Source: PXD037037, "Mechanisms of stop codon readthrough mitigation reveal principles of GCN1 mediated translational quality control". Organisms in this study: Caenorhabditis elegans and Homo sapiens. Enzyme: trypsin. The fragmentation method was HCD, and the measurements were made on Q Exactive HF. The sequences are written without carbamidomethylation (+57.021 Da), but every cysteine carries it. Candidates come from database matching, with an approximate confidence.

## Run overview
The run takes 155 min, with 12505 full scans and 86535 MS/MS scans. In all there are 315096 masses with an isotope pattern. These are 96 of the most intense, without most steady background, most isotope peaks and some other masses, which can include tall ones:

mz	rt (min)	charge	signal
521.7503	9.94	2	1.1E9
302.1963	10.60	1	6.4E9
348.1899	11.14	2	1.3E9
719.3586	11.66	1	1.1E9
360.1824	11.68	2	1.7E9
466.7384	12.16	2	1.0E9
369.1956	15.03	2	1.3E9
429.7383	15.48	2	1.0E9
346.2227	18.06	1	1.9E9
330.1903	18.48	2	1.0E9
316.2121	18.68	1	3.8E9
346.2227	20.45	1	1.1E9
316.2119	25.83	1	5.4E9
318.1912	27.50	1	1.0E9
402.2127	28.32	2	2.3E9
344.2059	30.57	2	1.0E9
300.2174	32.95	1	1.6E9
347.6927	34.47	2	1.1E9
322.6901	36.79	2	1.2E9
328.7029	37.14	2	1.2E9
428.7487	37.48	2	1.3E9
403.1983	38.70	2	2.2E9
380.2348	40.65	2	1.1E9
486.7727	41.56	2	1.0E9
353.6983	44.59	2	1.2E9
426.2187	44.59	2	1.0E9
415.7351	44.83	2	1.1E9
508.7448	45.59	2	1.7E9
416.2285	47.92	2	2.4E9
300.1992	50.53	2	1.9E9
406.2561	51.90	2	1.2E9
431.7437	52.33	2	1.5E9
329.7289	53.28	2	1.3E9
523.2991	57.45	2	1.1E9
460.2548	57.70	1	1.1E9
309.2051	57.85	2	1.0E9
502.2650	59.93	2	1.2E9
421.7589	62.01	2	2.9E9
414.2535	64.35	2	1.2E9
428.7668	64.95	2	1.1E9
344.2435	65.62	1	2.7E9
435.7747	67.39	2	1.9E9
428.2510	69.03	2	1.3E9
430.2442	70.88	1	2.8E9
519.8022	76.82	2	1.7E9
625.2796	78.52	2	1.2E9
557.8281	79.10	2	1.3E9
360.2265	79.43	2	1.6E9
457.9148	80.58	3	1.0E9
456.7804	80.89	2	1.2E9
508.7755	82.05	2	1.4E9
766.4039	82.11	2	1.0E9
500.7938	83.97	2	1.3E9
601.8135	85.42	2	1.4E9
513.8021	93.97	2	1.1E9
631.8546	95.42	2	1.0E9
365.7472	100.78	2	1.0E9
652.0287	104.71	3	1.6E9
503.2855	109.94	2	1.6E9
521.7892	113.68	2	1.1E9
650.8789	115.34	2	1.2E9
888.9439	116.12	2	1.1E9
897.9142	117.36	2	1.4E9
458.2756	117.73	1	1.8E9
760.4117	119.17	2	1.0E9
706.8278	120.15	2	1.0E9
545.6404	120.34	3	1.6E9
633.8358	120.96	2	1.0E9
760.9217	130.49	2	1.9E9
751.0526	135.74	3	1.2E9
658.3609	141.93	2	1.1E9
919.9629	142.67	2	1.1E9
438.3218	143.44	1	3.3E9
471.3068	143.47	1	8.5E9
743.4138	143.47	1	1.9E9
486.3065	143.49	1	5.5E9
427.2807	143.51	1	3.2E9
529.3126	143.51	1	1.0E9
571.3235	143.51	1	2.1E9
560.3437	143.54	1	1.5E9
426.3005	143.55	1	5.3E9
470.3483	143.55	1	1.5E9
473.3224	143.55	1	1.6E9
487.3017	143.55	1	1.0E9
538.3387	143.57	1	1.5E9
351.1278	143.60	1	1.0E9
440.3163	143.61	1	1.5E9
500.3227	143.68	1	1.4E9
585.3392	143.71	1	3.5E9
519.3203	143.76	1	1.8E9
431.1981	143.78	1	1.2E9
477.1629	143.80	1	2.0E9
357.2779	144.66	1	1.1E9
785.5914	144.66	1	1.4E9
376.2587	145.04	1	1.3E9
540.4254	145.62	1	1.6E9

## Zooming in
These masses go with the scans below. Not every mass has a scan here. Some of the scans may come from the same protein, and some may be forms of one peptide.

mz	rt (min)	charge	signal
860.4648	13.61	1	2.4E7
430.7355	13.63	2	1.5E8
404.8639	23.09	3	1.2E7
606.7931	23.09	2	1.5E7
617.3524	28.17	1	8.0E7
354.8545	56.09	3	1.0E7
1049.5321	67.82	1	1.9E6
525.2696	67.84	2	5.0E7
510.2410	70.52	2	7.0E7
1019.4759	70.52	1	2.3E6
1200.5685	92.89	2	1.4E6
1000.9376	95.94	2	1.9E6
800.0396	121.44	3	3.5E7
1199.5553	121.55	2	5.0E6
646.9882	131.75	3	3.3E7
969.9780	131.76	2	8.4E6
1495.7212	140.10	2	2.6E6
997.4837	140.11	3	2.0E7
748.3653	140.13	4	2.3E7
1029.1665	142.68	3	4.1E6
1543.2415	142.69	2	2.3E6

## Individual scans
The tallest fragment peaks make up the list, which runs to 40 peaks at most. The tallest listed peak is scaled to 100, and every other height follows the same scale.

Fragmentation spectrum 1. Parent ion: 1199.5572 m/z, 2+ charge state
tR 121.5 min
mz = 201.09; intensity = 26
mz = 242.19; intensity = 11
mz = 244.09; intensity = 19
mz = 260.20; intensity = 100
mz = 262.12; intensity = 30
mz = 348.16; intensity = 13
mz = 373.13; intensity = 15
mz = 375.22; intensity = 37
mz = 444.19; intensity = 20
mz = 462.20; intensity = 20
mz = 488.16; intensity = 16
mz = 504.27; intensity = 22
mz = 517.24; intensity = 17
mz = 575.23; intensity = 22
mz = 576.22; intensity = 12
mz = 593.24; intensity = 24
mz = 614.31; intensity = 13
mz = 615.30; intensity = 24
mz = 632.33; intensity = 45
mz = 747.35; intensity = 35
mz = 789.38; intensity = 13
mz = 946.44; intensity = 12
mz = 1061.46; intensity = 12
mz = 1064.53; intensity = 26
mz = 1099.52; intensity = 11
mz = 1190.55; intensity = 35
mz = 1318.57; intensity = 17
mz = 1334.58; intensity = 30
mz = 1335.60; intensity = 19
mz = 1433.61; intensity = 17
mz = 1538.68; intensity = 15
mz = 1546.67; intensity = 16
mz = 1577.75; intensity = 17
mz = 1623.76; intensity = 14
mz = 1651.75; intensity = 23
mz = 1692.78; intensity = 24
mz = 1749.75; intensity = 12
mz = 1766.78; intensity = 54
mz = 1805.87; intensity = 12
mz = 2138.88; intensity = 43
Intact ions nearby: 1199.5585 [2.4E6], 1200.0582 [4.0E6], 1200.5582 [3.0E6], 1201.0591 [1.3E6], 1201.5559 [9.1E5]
Peaks accounted for: b2 at 201.09; y2-H2O at 242.19; internal DQ at 244.09; y2 at 260.20; internal FN at 262.12; b3 at 348.16; internal DQE at 373.13; y3 at 375.22; b4-H2O at 444.19; b4 at 462.20; internal DQED at 488.16; y4 at 504.27; b5-H2O at 575.23; b5-NH3 at 576.22; b5 at 593.24; y5-H2O at 614.31; y5-NH3 at 615.30; y5 at 632.33; y6 at 747.35; y13++ at 789.38; y9 at 1064.53; y18++ at 1099.52; prec-H2O++ at 1190.55; b11 at 1334.58; b13 at 1538.68; y13 at 1577.75; a14 at 1623.76; b14 at 1651.75; y14 at 1692.78; b15-NH3 at 1749.75; b15 at 1766.78; y15 at 1805.87
Peptide call: EAFNMIDQNRDGFIDQEDLK, 0.99
Protein: Myosin regulatory light chain (mlc-4, Q09510)

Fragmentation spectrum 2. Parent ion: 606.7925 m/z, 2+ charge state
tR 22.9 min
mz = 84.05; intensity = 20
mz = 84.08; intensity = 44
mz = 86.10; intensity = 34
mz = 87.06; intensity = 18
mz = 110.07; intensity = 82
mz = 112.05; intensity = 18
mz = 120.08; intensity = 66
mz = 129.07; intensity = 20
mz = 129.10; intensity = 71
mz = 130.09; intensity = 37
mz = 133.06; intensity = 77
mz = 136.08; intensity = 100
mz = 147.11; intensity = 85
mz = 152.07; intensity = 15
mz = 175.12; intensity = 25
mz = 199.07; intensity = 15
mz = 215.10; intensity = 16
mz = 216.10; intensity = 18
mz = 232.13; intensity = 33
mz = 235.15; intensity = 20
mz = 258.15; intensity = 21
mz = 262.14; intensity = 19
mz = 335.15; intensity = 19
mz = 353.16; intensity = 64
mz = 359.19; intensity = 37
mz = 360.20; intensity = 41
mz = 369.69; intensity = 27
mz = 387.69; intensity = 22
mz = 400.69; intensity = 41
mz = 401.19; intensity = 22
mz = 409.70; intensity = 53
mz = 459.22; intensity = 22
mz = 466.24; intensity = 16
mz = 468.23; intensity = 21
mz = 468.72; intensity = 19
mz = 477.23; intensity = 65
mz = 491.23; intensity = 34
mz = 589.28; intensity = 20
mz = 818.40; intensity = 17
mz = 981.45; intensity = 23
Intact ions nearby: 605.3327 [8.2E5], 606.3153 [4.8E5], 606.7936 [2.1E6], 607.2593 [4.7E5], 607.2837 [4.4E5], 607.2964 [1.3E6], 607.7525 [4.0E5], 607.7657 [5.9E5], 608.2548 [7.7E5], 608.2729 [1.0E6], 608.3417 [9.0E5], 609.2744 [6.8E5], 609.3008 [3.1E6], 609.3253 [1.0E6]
Peaks accounted for: immonium L/I at 86.10; immonium N at 87.06; immonium H at 110.07; y1 at 133.06; immonium Y at 136.08; b2-NH3 at 199.07; y2-NH3 at 215.10; b2 at 216.10; y2 at 232.13; b3-H2O at 335.15; b3 at 353.16; b8-H2O++ at 400.69; b8-NH3++ at 401.19; b8++ at 409.70; b4 at 466.24; b9++ at 491.23; b8 at 818.40; b9 at 981.45
Peptide call: TNHIGHTGYVN, 0.99
Protein: Small ribosomal subunit protein RACK1 (rack-1, Q21215)

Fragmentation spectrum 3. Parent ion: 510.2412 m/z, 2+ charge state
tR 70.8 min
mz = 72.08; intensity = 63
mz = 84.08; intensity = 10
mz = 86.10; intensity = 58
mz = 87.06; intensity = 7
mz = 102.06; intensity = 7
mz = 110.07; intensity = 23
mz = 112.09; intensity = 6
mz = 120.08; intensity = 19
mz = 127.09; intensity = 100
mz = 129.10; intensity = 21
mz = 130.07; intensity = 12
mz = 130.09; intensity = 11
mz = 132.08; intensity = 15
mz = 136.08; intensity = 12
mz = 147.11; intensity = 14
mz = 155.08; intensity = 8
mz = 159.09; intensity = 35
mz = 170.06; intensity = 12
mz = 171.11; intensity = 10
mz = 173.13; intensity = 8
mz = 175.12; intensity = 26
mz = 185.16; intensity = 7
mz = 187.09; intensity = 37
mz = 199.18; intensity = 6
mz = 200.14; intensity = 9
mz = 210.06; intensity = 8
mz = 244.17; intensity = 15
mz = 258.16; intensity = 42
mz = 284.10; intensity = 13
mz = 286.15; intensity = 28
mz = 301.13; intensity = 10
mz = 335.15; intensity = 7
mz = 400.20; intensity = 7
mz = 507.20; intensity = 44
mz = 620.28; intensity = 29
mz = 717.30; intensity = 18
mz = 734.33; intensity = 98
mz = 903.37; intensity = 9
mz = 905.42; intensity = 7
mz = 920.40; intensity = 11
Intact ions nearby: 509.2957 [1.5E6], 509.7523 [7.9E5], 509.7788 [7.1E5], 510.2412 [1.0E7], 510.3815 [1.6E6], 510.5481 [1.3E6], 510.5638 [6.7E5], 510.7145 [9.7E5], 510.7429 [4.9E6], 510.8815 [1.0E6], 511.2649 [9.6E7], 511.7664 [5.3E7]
Peaks accounted for: immonium V at 72.08; immonium L/I at 86.10; immonium N at 87.06; immonium R-NH3 at 112.09; immonium W at 159.09; internal LG at 171.11; y1 at 175.12; a2 at 258.16; b2 at 286.15; internal WN at 301.13; y2 at 335.15; b3 at 400.20; y4 at 507.20; y5 at 620.28; y6-NH3 at 717.30; y6 at 734.33; y7-NH3 at 903.37; y7 at 920.40
Peptide call: VWNLGN(deam)CR, 0.95
Protein: Small ribosomal subunit protein RACK1 (rack-1, Q21215)

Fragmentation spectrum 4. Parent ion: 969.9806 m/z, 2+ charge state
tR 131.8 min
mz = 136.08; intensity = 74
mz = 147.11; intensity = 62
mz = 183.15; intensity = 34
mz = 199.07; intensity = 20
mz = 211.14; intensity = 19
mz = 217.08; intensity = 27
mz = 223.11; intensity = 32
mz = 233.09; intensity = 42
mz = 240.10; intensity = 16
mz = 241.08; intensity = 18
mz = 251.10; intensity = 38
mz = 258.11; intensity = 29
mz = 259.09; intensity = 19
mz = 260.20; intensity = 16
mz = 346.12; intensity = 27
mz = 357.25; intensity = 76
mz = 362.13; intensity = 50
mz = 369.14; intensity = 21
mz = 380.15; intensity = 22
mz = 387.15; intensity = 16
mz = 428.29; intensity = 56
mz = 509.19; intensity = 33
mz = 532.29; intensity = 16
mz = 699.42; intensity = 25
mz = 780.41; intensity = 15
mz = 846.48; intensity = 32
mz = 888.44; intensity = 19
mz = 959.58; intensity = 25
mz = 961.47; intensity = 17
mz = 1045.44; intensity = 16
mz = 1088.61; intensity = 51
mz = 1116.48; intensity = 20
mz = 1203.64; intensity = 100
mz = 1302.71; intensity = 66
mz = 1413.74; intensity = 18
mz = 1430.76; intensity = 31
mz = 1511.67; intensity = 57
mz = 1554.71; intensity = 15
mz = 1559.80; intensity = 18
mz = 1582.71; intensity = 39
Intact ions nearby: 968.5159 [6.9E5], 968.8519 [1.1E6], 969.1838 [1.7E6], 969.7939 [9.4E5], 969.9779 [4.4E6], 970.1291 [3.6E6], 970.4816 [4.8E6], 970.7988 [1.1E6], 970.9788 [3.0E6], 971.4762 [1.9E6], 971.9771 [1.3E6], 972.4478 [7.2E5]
Peaks accounted for: immonium Y at 136.08; y1 at 147.11; internal PI-CO at 183.15; internal SE-H2O at 199.07; internal PI at 211.14; internal SE at 217.08; a2 at 223.11; b2-H2O at 233.09; internal EQ-H2O at 240.10; internal EE-H2O at 241.08; b2 at 251.10; internal EQ at 258.11; internal EE at 259.09; y2 at 260.20; internal SEE at 346.12; y3 at 357.25; b3-H2O at 362.13; internal EEQ-H2O at 369.14; b3 at 380.15; internal EEQ at 387.15; y4 at 428.29; b4 at 509.19; internal LFRD at 532.29; y6 at 699.42; y13++ at 780.41; y7 at 846.48; y15++ at 888.44; prec-NH3++ at 961.47; y9 at 1088.61; y10 at 1203.64; y11 at 1302.71; y12-NH3 at 1413.74; y12 at 1430.76; b12 at 1511.67; a13 at 1554.71; y13 at 1559.80; b13 at 1582.71
Peptide call: YSEEQVDELFRDAPIK, 0.99
Protein: Myosin regulatory light chain (mlc-4, Q09510)

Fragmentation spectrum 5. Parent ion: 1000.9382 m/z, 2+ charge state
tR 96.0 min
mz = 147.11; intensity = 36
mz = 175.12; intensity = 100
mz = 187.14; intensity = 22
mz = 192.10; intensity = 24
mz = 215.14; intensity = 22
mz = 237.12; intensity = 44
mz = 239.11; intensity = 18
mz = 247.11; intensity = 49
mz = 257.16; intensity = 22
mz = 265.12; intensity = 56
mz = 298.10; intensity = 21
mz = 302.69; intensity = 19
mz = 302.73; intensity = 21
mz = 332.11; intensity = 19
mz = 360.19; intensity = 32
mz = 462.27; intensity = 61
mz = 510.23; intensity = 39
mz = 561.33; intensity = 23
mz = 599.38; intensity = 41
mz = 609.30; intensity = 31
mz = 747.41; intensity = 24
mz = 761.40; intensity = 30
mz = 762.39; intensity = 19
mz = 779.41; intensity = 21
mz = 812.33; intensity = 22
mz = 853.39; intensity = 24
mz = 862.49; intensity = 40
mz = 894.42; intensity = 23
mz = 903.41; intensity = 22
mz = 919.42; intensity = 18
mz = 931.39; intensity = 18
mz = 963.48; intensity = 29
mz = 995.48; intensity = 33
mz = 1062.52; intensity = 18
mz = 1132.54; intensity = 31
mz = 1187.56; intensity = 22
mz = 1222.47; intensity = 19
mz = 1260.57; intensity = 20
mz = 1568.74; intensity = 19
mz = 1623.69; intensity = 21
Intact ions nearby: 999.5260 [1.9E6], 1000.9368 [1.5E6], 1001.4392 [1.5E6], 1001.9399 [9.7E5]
Peaks accounted for: y1 at 175.12; internal TI-CO at 187.14; internal TI at 215.14; a2 at 237.12; internal HT at 239.11; b2-H2O at 247.11; y2-NH3 at 257.16; b2 at 265.12; internal CH at 298.10; internal TDD at 332.11; b3-H2O at 360.19; y4 at 462.27; y5 at 561.33; y6-H2O at 761.40; y6-NH3 at 762.39; y6 at 779.41; y13++ at 812.33; y7 at 894.42; y15++ at 919.42; y8 at 995.48; y9 at 1132.54; b10 at 1222.47; y13 at 1623.69
Peptide call: YTITDDCHTDW(diox)VSTVR, 0.90
Protein: Small ribosomal subunit protein RACK1 (rack-1, Q21215)

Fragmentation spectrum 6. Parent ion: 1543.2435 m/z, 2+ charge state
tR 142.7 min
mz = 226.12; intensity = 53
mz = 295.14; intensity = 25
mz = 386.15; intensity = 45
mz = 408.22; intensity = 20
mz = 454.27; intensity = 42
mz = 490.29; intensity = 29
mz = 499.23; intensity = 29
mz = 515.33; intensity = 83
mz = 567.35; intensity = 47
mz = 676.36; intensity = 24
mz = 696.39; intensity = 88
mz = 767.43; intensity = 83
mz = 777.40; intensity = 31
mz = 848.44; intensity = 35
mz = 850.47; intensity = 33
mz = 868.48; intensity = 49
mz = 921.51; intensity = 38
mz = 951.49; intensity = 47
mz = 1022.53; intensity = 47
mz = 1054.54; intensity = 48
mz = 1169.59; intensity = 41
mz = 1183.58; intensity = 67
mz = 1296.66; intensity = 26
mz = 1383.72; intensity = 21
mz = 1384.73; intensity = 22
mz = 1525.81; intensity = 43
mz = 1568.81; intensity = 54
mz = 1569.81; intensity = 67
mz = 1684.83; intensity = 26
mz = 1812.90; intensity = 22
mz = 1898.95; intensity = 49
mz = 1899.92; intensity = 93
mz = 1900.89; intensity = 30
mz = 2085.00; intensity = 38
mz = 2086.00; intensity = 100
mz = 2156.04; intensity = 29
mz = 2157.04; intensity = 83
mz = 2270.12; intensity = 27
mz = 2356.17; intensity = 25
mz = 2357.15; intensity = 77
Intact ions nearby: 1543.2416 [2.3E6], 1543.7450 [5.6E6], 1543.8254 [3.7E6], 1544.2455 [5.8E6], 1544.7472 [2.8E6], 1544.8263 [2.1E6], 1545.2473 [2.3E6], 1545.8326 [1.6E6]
Peaks accounted for: internal PQC at 386.15; internal PQCI at 499.23; y4 at 515.33; y8 at 951.49; y9 at 1022.53; y10 at 1169.59; y12 at 1383.72; y12 M+1 at 1384.73; y14 at 1568.81; y14 M+1 at 1569.81; y17 at 1898.95; y18 at 2085.00; y19 at 2156.04; y21 at 2356.17
Peptide call: GSSPQCISLAWSQDGQTLFAGYTDNIIR, 0.90
Protein: Small ribosomal subunit protein RACK1 (rack-1, Q21215)

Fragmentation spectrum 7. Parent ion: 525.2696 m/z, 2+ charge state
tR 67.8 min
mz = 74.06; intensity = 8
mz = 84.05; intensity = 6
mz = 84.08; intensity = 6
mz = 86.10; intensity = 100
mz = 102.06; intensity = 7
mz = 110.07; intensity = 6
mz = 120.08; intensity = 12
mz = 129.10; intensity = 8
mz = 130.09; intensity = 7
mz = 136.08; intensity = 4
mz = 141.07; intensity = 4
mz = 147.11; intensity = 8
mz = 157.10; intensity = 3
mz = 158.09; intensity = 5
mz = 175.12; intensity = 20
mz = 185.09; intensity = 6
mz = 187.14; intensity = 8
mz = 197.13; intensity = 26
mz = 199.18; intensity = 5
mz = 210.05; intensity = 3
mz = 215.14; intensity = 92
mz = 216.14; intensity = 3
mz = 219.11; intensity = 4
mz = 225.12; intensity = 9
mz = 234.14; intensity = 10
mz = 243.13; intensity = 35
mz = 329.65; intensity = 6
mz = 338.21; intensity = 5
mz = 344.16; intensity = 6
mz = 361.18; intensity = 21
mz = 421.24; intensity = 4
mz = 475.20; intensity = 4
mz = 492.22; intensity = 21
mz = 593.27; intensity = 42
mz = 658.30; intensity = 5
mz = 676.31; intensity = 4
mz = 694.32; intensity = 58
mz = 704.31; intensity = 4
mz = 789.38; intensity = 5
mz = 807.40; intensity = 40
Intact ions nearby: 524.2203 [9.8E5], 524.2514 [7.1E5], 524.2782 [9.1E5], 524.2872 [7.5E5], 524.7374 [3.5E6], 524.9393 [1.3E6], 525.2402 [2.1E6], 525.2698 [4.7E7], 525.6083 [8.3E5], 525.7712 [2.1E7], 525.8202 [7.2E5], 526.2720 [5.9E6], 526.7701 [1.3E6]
Peaks accounted for: immonium T at 74.06; immonium E-H2O at 84.05; immonium L/I at 86.10; a1 at 102.06; y1-NH3 at 158.09; y1 at 175.12; a2 at 215.14; b2-H2O at 225.12; b2 at 243.13; b3-H2O at 338.21; y3-NH3 at 344.16; y3 at 361.18; y4-NH3 at 475.20; y4 at 492.22; y5 at 593.27; y6-H2O at 676.31; y6 at 694.32; y7 at 807.40
Peptide call: ELLTTMGER, 0.99
Protein: Myosin regulatory light chain (mlc-4, Q09510)

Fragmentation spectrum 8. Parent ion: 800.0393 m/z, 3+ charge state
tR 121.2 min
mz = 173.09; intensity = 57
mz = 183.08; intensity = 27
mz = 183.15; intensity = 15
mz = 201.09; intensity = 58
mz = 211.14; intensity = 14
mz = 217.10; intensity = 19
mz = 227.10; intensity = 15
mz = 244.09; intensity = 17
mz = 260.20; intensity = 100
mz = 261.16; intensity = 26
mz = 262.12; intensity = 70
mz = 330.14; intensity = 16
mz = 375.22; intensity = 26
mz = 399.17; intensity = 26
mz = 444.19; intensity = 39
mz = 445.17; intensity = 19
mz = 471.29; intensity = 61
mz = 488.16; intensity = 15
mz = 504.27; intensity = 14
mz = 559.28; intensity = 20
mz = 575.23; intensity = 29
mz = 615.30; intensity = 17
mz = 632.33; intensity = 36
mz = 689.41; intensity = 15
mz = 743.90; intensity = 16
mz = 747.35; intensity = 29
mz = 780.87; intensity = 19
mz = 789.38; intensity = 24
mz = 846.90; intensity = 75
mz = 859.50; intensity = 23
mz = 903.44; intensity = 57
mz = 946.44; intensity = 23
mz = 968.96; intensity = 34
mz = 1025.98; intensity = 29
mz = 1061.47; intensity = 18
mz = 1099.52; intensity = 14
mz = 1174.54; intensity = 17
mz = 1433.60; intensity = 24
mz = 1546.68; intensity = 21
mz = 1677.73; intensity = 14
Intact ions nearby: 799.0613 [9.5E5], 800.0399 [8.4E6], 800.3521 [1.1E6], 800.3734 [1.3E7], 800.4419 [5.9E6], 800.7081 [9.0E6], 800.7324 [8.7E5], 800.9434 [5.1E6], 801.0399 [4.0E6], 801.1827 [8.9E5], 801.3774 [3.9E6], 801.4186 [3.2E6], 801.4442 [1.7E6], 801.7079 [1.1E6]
Same neutral mass as scan 1, in a different charge state and at about the same time. Shared peaks include scan 1's b2, y2, y3, y4, y5, y6, y13++ and y18++.
Peaks accounted for: a2 at 173.09; b2-H2O at 183.08; b2 at 201.09; internal DQ at 244.09; y2 at 260.20; internal FN at 262.12; b3-H2O at 330.14; y3 at 375.22; b4-H2O at 444.19; b4-NH3 at 445.17; internal DQED at 488.16; y4 at 504.27; b5-H2O at 575.23; y5-NH3 at 615.30; y5 at 632.33; y6 at 747.35; y13-NH3++ at 780.87; y13++ at 789.38; y14++ at 846.90; y15++ at 903.44; y16++ at 968.96; y17++ at 1025.98; y18++ at 1099.52
Peptide call: EAFNMIDQNRDGFIDQEDLK, 0.99
Protein: Myosin regulatory light chain (mlc-4, Q09510)

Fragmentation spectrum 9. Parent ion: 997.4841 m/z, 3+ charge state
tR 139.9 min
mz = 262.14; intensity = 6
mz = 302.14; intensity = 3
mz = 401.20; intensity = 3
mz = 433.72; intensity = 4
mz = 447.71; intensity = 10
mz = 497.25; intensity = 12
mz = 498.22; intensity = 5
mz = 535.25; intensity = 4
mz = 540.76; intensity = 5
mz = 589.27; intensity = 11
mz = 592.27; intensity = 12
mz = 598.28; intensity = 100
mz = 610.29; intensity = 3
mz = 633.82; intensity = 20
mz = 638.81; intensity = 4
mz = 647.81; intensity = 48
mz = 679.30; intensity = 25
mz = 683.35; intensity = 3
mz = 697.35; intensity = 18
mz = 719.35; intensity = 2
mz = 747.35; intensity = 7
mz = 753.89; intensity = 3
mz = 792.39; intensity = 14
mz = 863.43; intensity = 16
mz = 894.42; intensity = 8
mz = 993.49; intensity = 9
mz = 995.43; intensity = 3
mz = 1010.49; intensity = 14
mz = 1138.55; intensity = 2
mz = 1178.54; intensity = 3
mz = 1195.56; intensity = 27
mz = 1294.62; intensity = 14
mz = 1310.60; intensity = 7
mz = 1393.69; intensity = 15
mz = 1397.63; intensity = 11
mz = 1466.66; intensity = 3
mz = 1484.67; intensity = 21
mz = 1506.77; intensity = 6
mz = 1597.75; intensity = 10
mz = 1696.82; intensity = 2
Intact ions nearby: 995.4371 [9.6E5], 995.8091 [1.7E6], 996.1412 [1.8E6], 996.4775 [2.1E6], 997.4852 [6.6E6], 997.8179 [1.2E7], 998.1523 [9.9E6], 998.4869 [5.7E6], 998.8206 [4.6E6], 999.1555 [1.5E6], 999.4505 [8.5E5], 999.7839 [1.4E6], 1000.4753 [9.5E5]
Peaks accounted for: y2 at 262.14; internal VSDV at 401.20; b8++ at 447.71; b9++ at 497.25; y4 at 535.25; b10++ at 540.76; b11-H2O++ at 589.27; y5 at 592.27; b11++ at 598.28; b6 at 610.29; b12-H2O++ at 638.81; b12++ at 647.81; y6 at 679.30; b13++ at 697.35; b7 at 747.35; b14++ at 753.89; y7 at 792.39; y8 at 863.43; b8 at 894.42; b9 at 993.49; y9 at 1010.49; y10 at 1138.55; b12 at 1294.62; y12 at 1310.60; b13 at 1393.69; y13 at 1397.63; y14-H2O at 1466.66; y14 at 1484.67; b14 at 1506.77; y15 at 1597.75; y16 at 1696.82
Peptide call: SLTGHNHFVSDVVISSDGQFALSGSWDK, 0.99
Protein: Small ribosomal subunit protein RACK1 (rack-1, Q21215)

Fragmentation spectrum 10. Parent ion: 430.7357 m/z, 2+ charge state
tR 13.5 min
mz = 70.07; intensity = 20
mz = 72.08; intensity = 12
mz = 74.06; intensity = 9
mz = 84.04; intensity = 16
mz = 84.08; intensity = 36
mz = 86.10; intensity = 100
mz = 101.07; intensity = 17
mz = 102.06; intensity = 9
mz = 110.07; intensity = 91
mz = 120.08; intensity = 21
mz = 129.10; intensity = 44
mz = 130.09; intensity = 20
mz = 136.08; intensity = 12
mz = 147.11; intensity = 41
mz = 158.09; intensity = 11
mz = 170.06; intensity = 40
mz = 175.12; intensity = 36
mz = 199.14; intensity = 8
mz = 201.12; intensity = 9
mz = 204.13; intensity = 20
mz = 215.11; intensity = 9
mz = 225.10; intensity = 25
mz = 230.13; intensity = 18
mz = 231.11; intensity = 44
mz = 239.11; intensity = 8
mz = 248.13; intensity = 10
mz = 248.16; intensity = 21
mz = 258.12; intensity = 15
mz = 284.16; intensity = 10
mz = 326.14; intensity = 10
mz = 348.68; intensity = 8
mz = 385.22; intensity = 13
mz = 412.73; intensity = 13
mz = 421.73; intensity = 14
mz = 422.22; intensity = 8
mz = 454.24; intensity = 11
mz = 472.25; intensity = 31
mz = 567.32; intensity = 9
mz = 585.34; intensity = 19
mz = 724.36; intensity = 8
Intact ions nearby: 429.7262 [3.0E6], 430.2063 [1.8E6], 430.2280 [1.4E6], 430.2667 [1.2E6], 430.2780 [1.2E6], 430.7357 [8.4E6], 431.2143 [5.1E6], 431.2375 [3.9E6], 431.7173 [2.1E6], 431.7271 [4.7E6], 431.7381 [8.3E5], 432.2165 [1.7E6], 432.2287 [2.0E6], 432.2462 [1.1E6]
Peaks accounted for: immonium T at 74.06; immonium Q-NH3 at 84.04; immonium K-NH3 at 84.08; immonium L/I at 86.10; a1 at 101.07; immonium H at 110.07; immonium F at 120.08; y1-H2O at 129.10; y1-NH3 at 130.09; y1 at 147.11; internal IS at 201.12; internal SH at 225.10; internal HT at 239.11; y2 at 248.16; b2-H2O at 258.12; b6-H2O++ at 348.68; y3 at 385.22; prec-H2O++ at 421.73; prec-NH3++ at 422.22; y4-H2O at 454.24; y4 at 472.25; y5-H2O at 567.32; y5 at 585.34
Peptide call: QFISHTK, 0.99
Protein: Small ribosomal subunit protein RACK1 (rack-1, Q21215)

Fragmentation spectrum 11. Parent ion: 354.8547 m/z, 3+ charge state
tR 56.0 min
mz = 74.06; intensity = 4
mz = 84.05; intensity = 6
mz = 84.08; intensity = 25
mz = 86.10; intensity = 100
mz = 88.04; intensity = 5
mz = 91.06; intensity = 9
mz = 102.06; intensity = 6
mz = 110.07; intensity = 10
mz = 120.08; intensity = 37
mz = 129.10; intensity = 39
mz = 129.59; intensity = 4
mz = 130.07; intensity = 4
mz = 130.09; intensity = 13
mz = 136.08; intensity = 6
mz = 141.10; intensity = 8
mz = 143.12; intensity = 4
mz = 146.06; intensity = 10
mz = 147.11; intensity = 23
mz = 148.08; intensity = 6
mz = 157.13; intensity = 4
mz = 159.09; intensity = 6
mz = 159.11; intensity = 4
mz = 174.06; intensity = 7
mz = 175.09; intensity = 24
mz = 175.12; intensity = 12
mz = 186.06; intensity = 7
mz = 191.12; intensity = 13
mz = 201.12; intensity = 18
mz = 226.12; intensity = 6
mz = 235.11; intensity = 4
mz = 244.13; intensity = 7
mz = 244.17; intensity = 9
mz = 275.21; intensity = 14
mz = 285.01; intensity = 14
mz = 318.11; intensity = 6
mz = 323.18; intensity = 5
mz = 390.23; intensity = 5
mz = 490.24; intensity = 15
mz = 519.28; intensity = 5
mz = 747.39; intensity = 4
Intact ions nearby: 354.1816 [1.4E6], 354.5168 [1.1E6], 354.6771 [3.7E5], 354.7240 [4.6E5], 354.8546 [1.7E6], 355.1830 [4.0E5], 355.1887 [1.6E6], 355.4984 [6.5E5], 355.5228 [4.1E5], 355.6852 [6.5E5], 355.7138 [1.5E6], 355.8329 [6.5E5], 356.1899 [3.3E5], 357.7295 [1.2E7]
Peaks accounted for: y1++ at 74.06; immonium E-H2O at 84.05; immonium K-NH3 at 84.08; immonium L/I at 86.10; immonium D at 88.04; immonium E at 102.06; y1-H2O at 129.10; y2-NH3++ at 129.59; y1-NH3 at 130.09; y1 at 147.11; immonium W at 159.09; y2 at 275.21; y3 at 390.23; y4 at 519.28; y6 at 747.39
Peptide call: IW(ox)DLEDKK, 0.75
Protein: Small ribosomal subunit protein RACK1 (rack-1, Q21215) (or a close relative), if the peptide is right

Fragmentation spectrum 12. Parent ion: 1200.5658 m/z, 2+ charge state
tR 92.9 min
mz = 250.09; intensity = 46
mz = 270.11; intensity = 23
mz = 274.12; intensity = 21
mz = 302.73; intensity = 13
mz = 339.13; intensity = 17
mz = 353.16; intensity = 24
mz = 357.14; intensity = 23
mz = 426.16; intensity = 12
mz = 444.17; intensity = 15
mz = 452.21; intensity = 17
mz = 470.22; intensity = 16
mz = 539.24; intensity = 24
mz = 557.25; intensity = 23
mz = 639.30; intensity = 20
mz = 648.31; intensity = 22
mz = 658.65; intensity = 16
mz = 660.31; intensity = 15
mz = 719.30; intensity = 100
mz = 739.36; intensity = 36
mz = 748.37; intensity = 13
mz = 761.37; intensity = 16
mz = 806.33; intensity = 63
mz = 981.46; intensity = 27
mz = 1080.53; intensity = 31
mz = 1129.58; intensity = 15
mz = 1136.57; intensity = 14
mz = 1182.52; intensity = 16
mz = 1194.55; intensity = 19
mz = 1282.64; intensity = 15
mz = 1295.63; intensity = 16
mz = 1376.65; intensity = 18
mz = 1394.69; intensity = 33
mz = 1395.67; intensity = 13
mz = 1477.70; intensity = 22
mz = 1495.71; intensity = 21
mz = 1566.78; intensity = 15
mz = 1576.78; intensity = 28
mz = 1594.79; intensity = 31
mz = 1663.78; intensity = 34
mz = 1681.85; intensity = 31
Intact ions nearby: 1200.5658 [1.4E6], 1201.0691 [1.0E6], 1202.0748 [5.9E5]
Peaks accounted for: y2 at 250.09; internal PDG at 270.11; internal LC at 274.12; b3 at 353.16; internal SPDG at 357.14; internal PDGSL at 470.22; b12-H2O++ at 639.30; b12++ at 648.31; b6 at 660.31; y7 at 719.30; b14-H2O++ at 739.36; b14++ at 748.37; b7 at 761.37; y8 at 806.33; b9 at 981.46; b10 at 1080.53; b11 at 1194.55; b12 at 1295.63; b13-H2O at 1376.65; b13 at 1394.69; b14-H2O at 1477.70; b14 at 1495.71; b15-H2O at 1576.78; b15 at 1594.79; b16 at 1681.85
Peptide call: TNHIGHTGYVNTVTVSPDGSLCA, 0.99
Protein: Small ribosomal subunit protein RACK1 (rack-1, Q21215)

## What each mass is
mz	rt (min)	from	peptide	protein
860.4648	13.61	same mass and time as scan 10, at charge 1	QFISHTK	rack-1
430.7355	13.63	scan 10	QFISHTK	rack-1
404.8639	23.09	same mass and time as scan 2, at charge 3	TNHIGHTGYVN	rack-1
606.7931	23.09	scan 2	TNHIGHTGYVN	rack-1
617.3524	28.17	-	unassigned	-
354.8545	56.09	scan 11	IW(ox)DLEDKK (uncertain)	rack-1 (or a close relative), if the peptide is right
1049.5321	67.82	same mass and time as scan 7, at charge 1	ELLTTMGER	mlc-4
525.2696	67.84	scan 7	ELLTTMGER	mlc-4
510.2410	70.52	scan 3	VWNLGN(deam)CR	rack-1
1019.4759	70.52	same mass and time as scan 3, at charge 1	VWNLGN(deam)CR	rack-1
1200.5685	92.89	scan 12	TNHIGHTGYVNTVTVSPDGSLCA	rack-1
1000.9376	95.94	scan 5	YTITDDCHTDW(diox)VSTVR	rack-1
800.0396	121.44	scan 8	EAFNMIDQNRDGFIDQEDLK	mlc-4
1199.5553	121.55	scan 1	EAFNMIDQNRDGFIDQEDLK	mlc-4
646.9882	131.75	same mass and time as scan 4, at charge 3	YSEEQVDELFRDAPIK	mlc-4
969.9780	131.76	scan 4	YSEEQVDELFRDAPIK	mlc-4
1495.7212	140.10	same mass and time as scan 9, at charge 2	SLTGHNHFVSDVVISSDGQFALSGSWDK	rack-1
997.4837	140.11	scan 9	SLTGHNHFVSDVVISSDGQFALSGSWDK	rack-1
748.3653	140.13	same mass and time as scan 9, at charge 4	SLTGHNHFVSDVVISSDGQFALSGSWDK	rack-1
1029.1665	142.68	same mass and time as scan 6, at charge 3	GSSPQCISLAWSQDGQTLFAGYTDNIIR	rack-1
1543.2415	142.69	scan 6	GSSPQCISLAWSQDGQTLFAGYTDNIIR	rack-1

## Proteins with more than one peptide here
- Scans 1, 4, 7 and 8: 3 peptides of Myosin regulatory light chain (mlc-4, Q09510). These scans cover residues 34-53 and 125-149 of its 172 residues.
- Scans 2, 3, 5, 6, 9, 10 and 12: 7 peptides of Small ribosomal subunit protein RACK1 (rack-1, Q21215). These scans cover residues 64-91, 106-112, 146-161, 182-189, 192-214 and 288-315 of its 325 residues. Scan 11 may belong here too.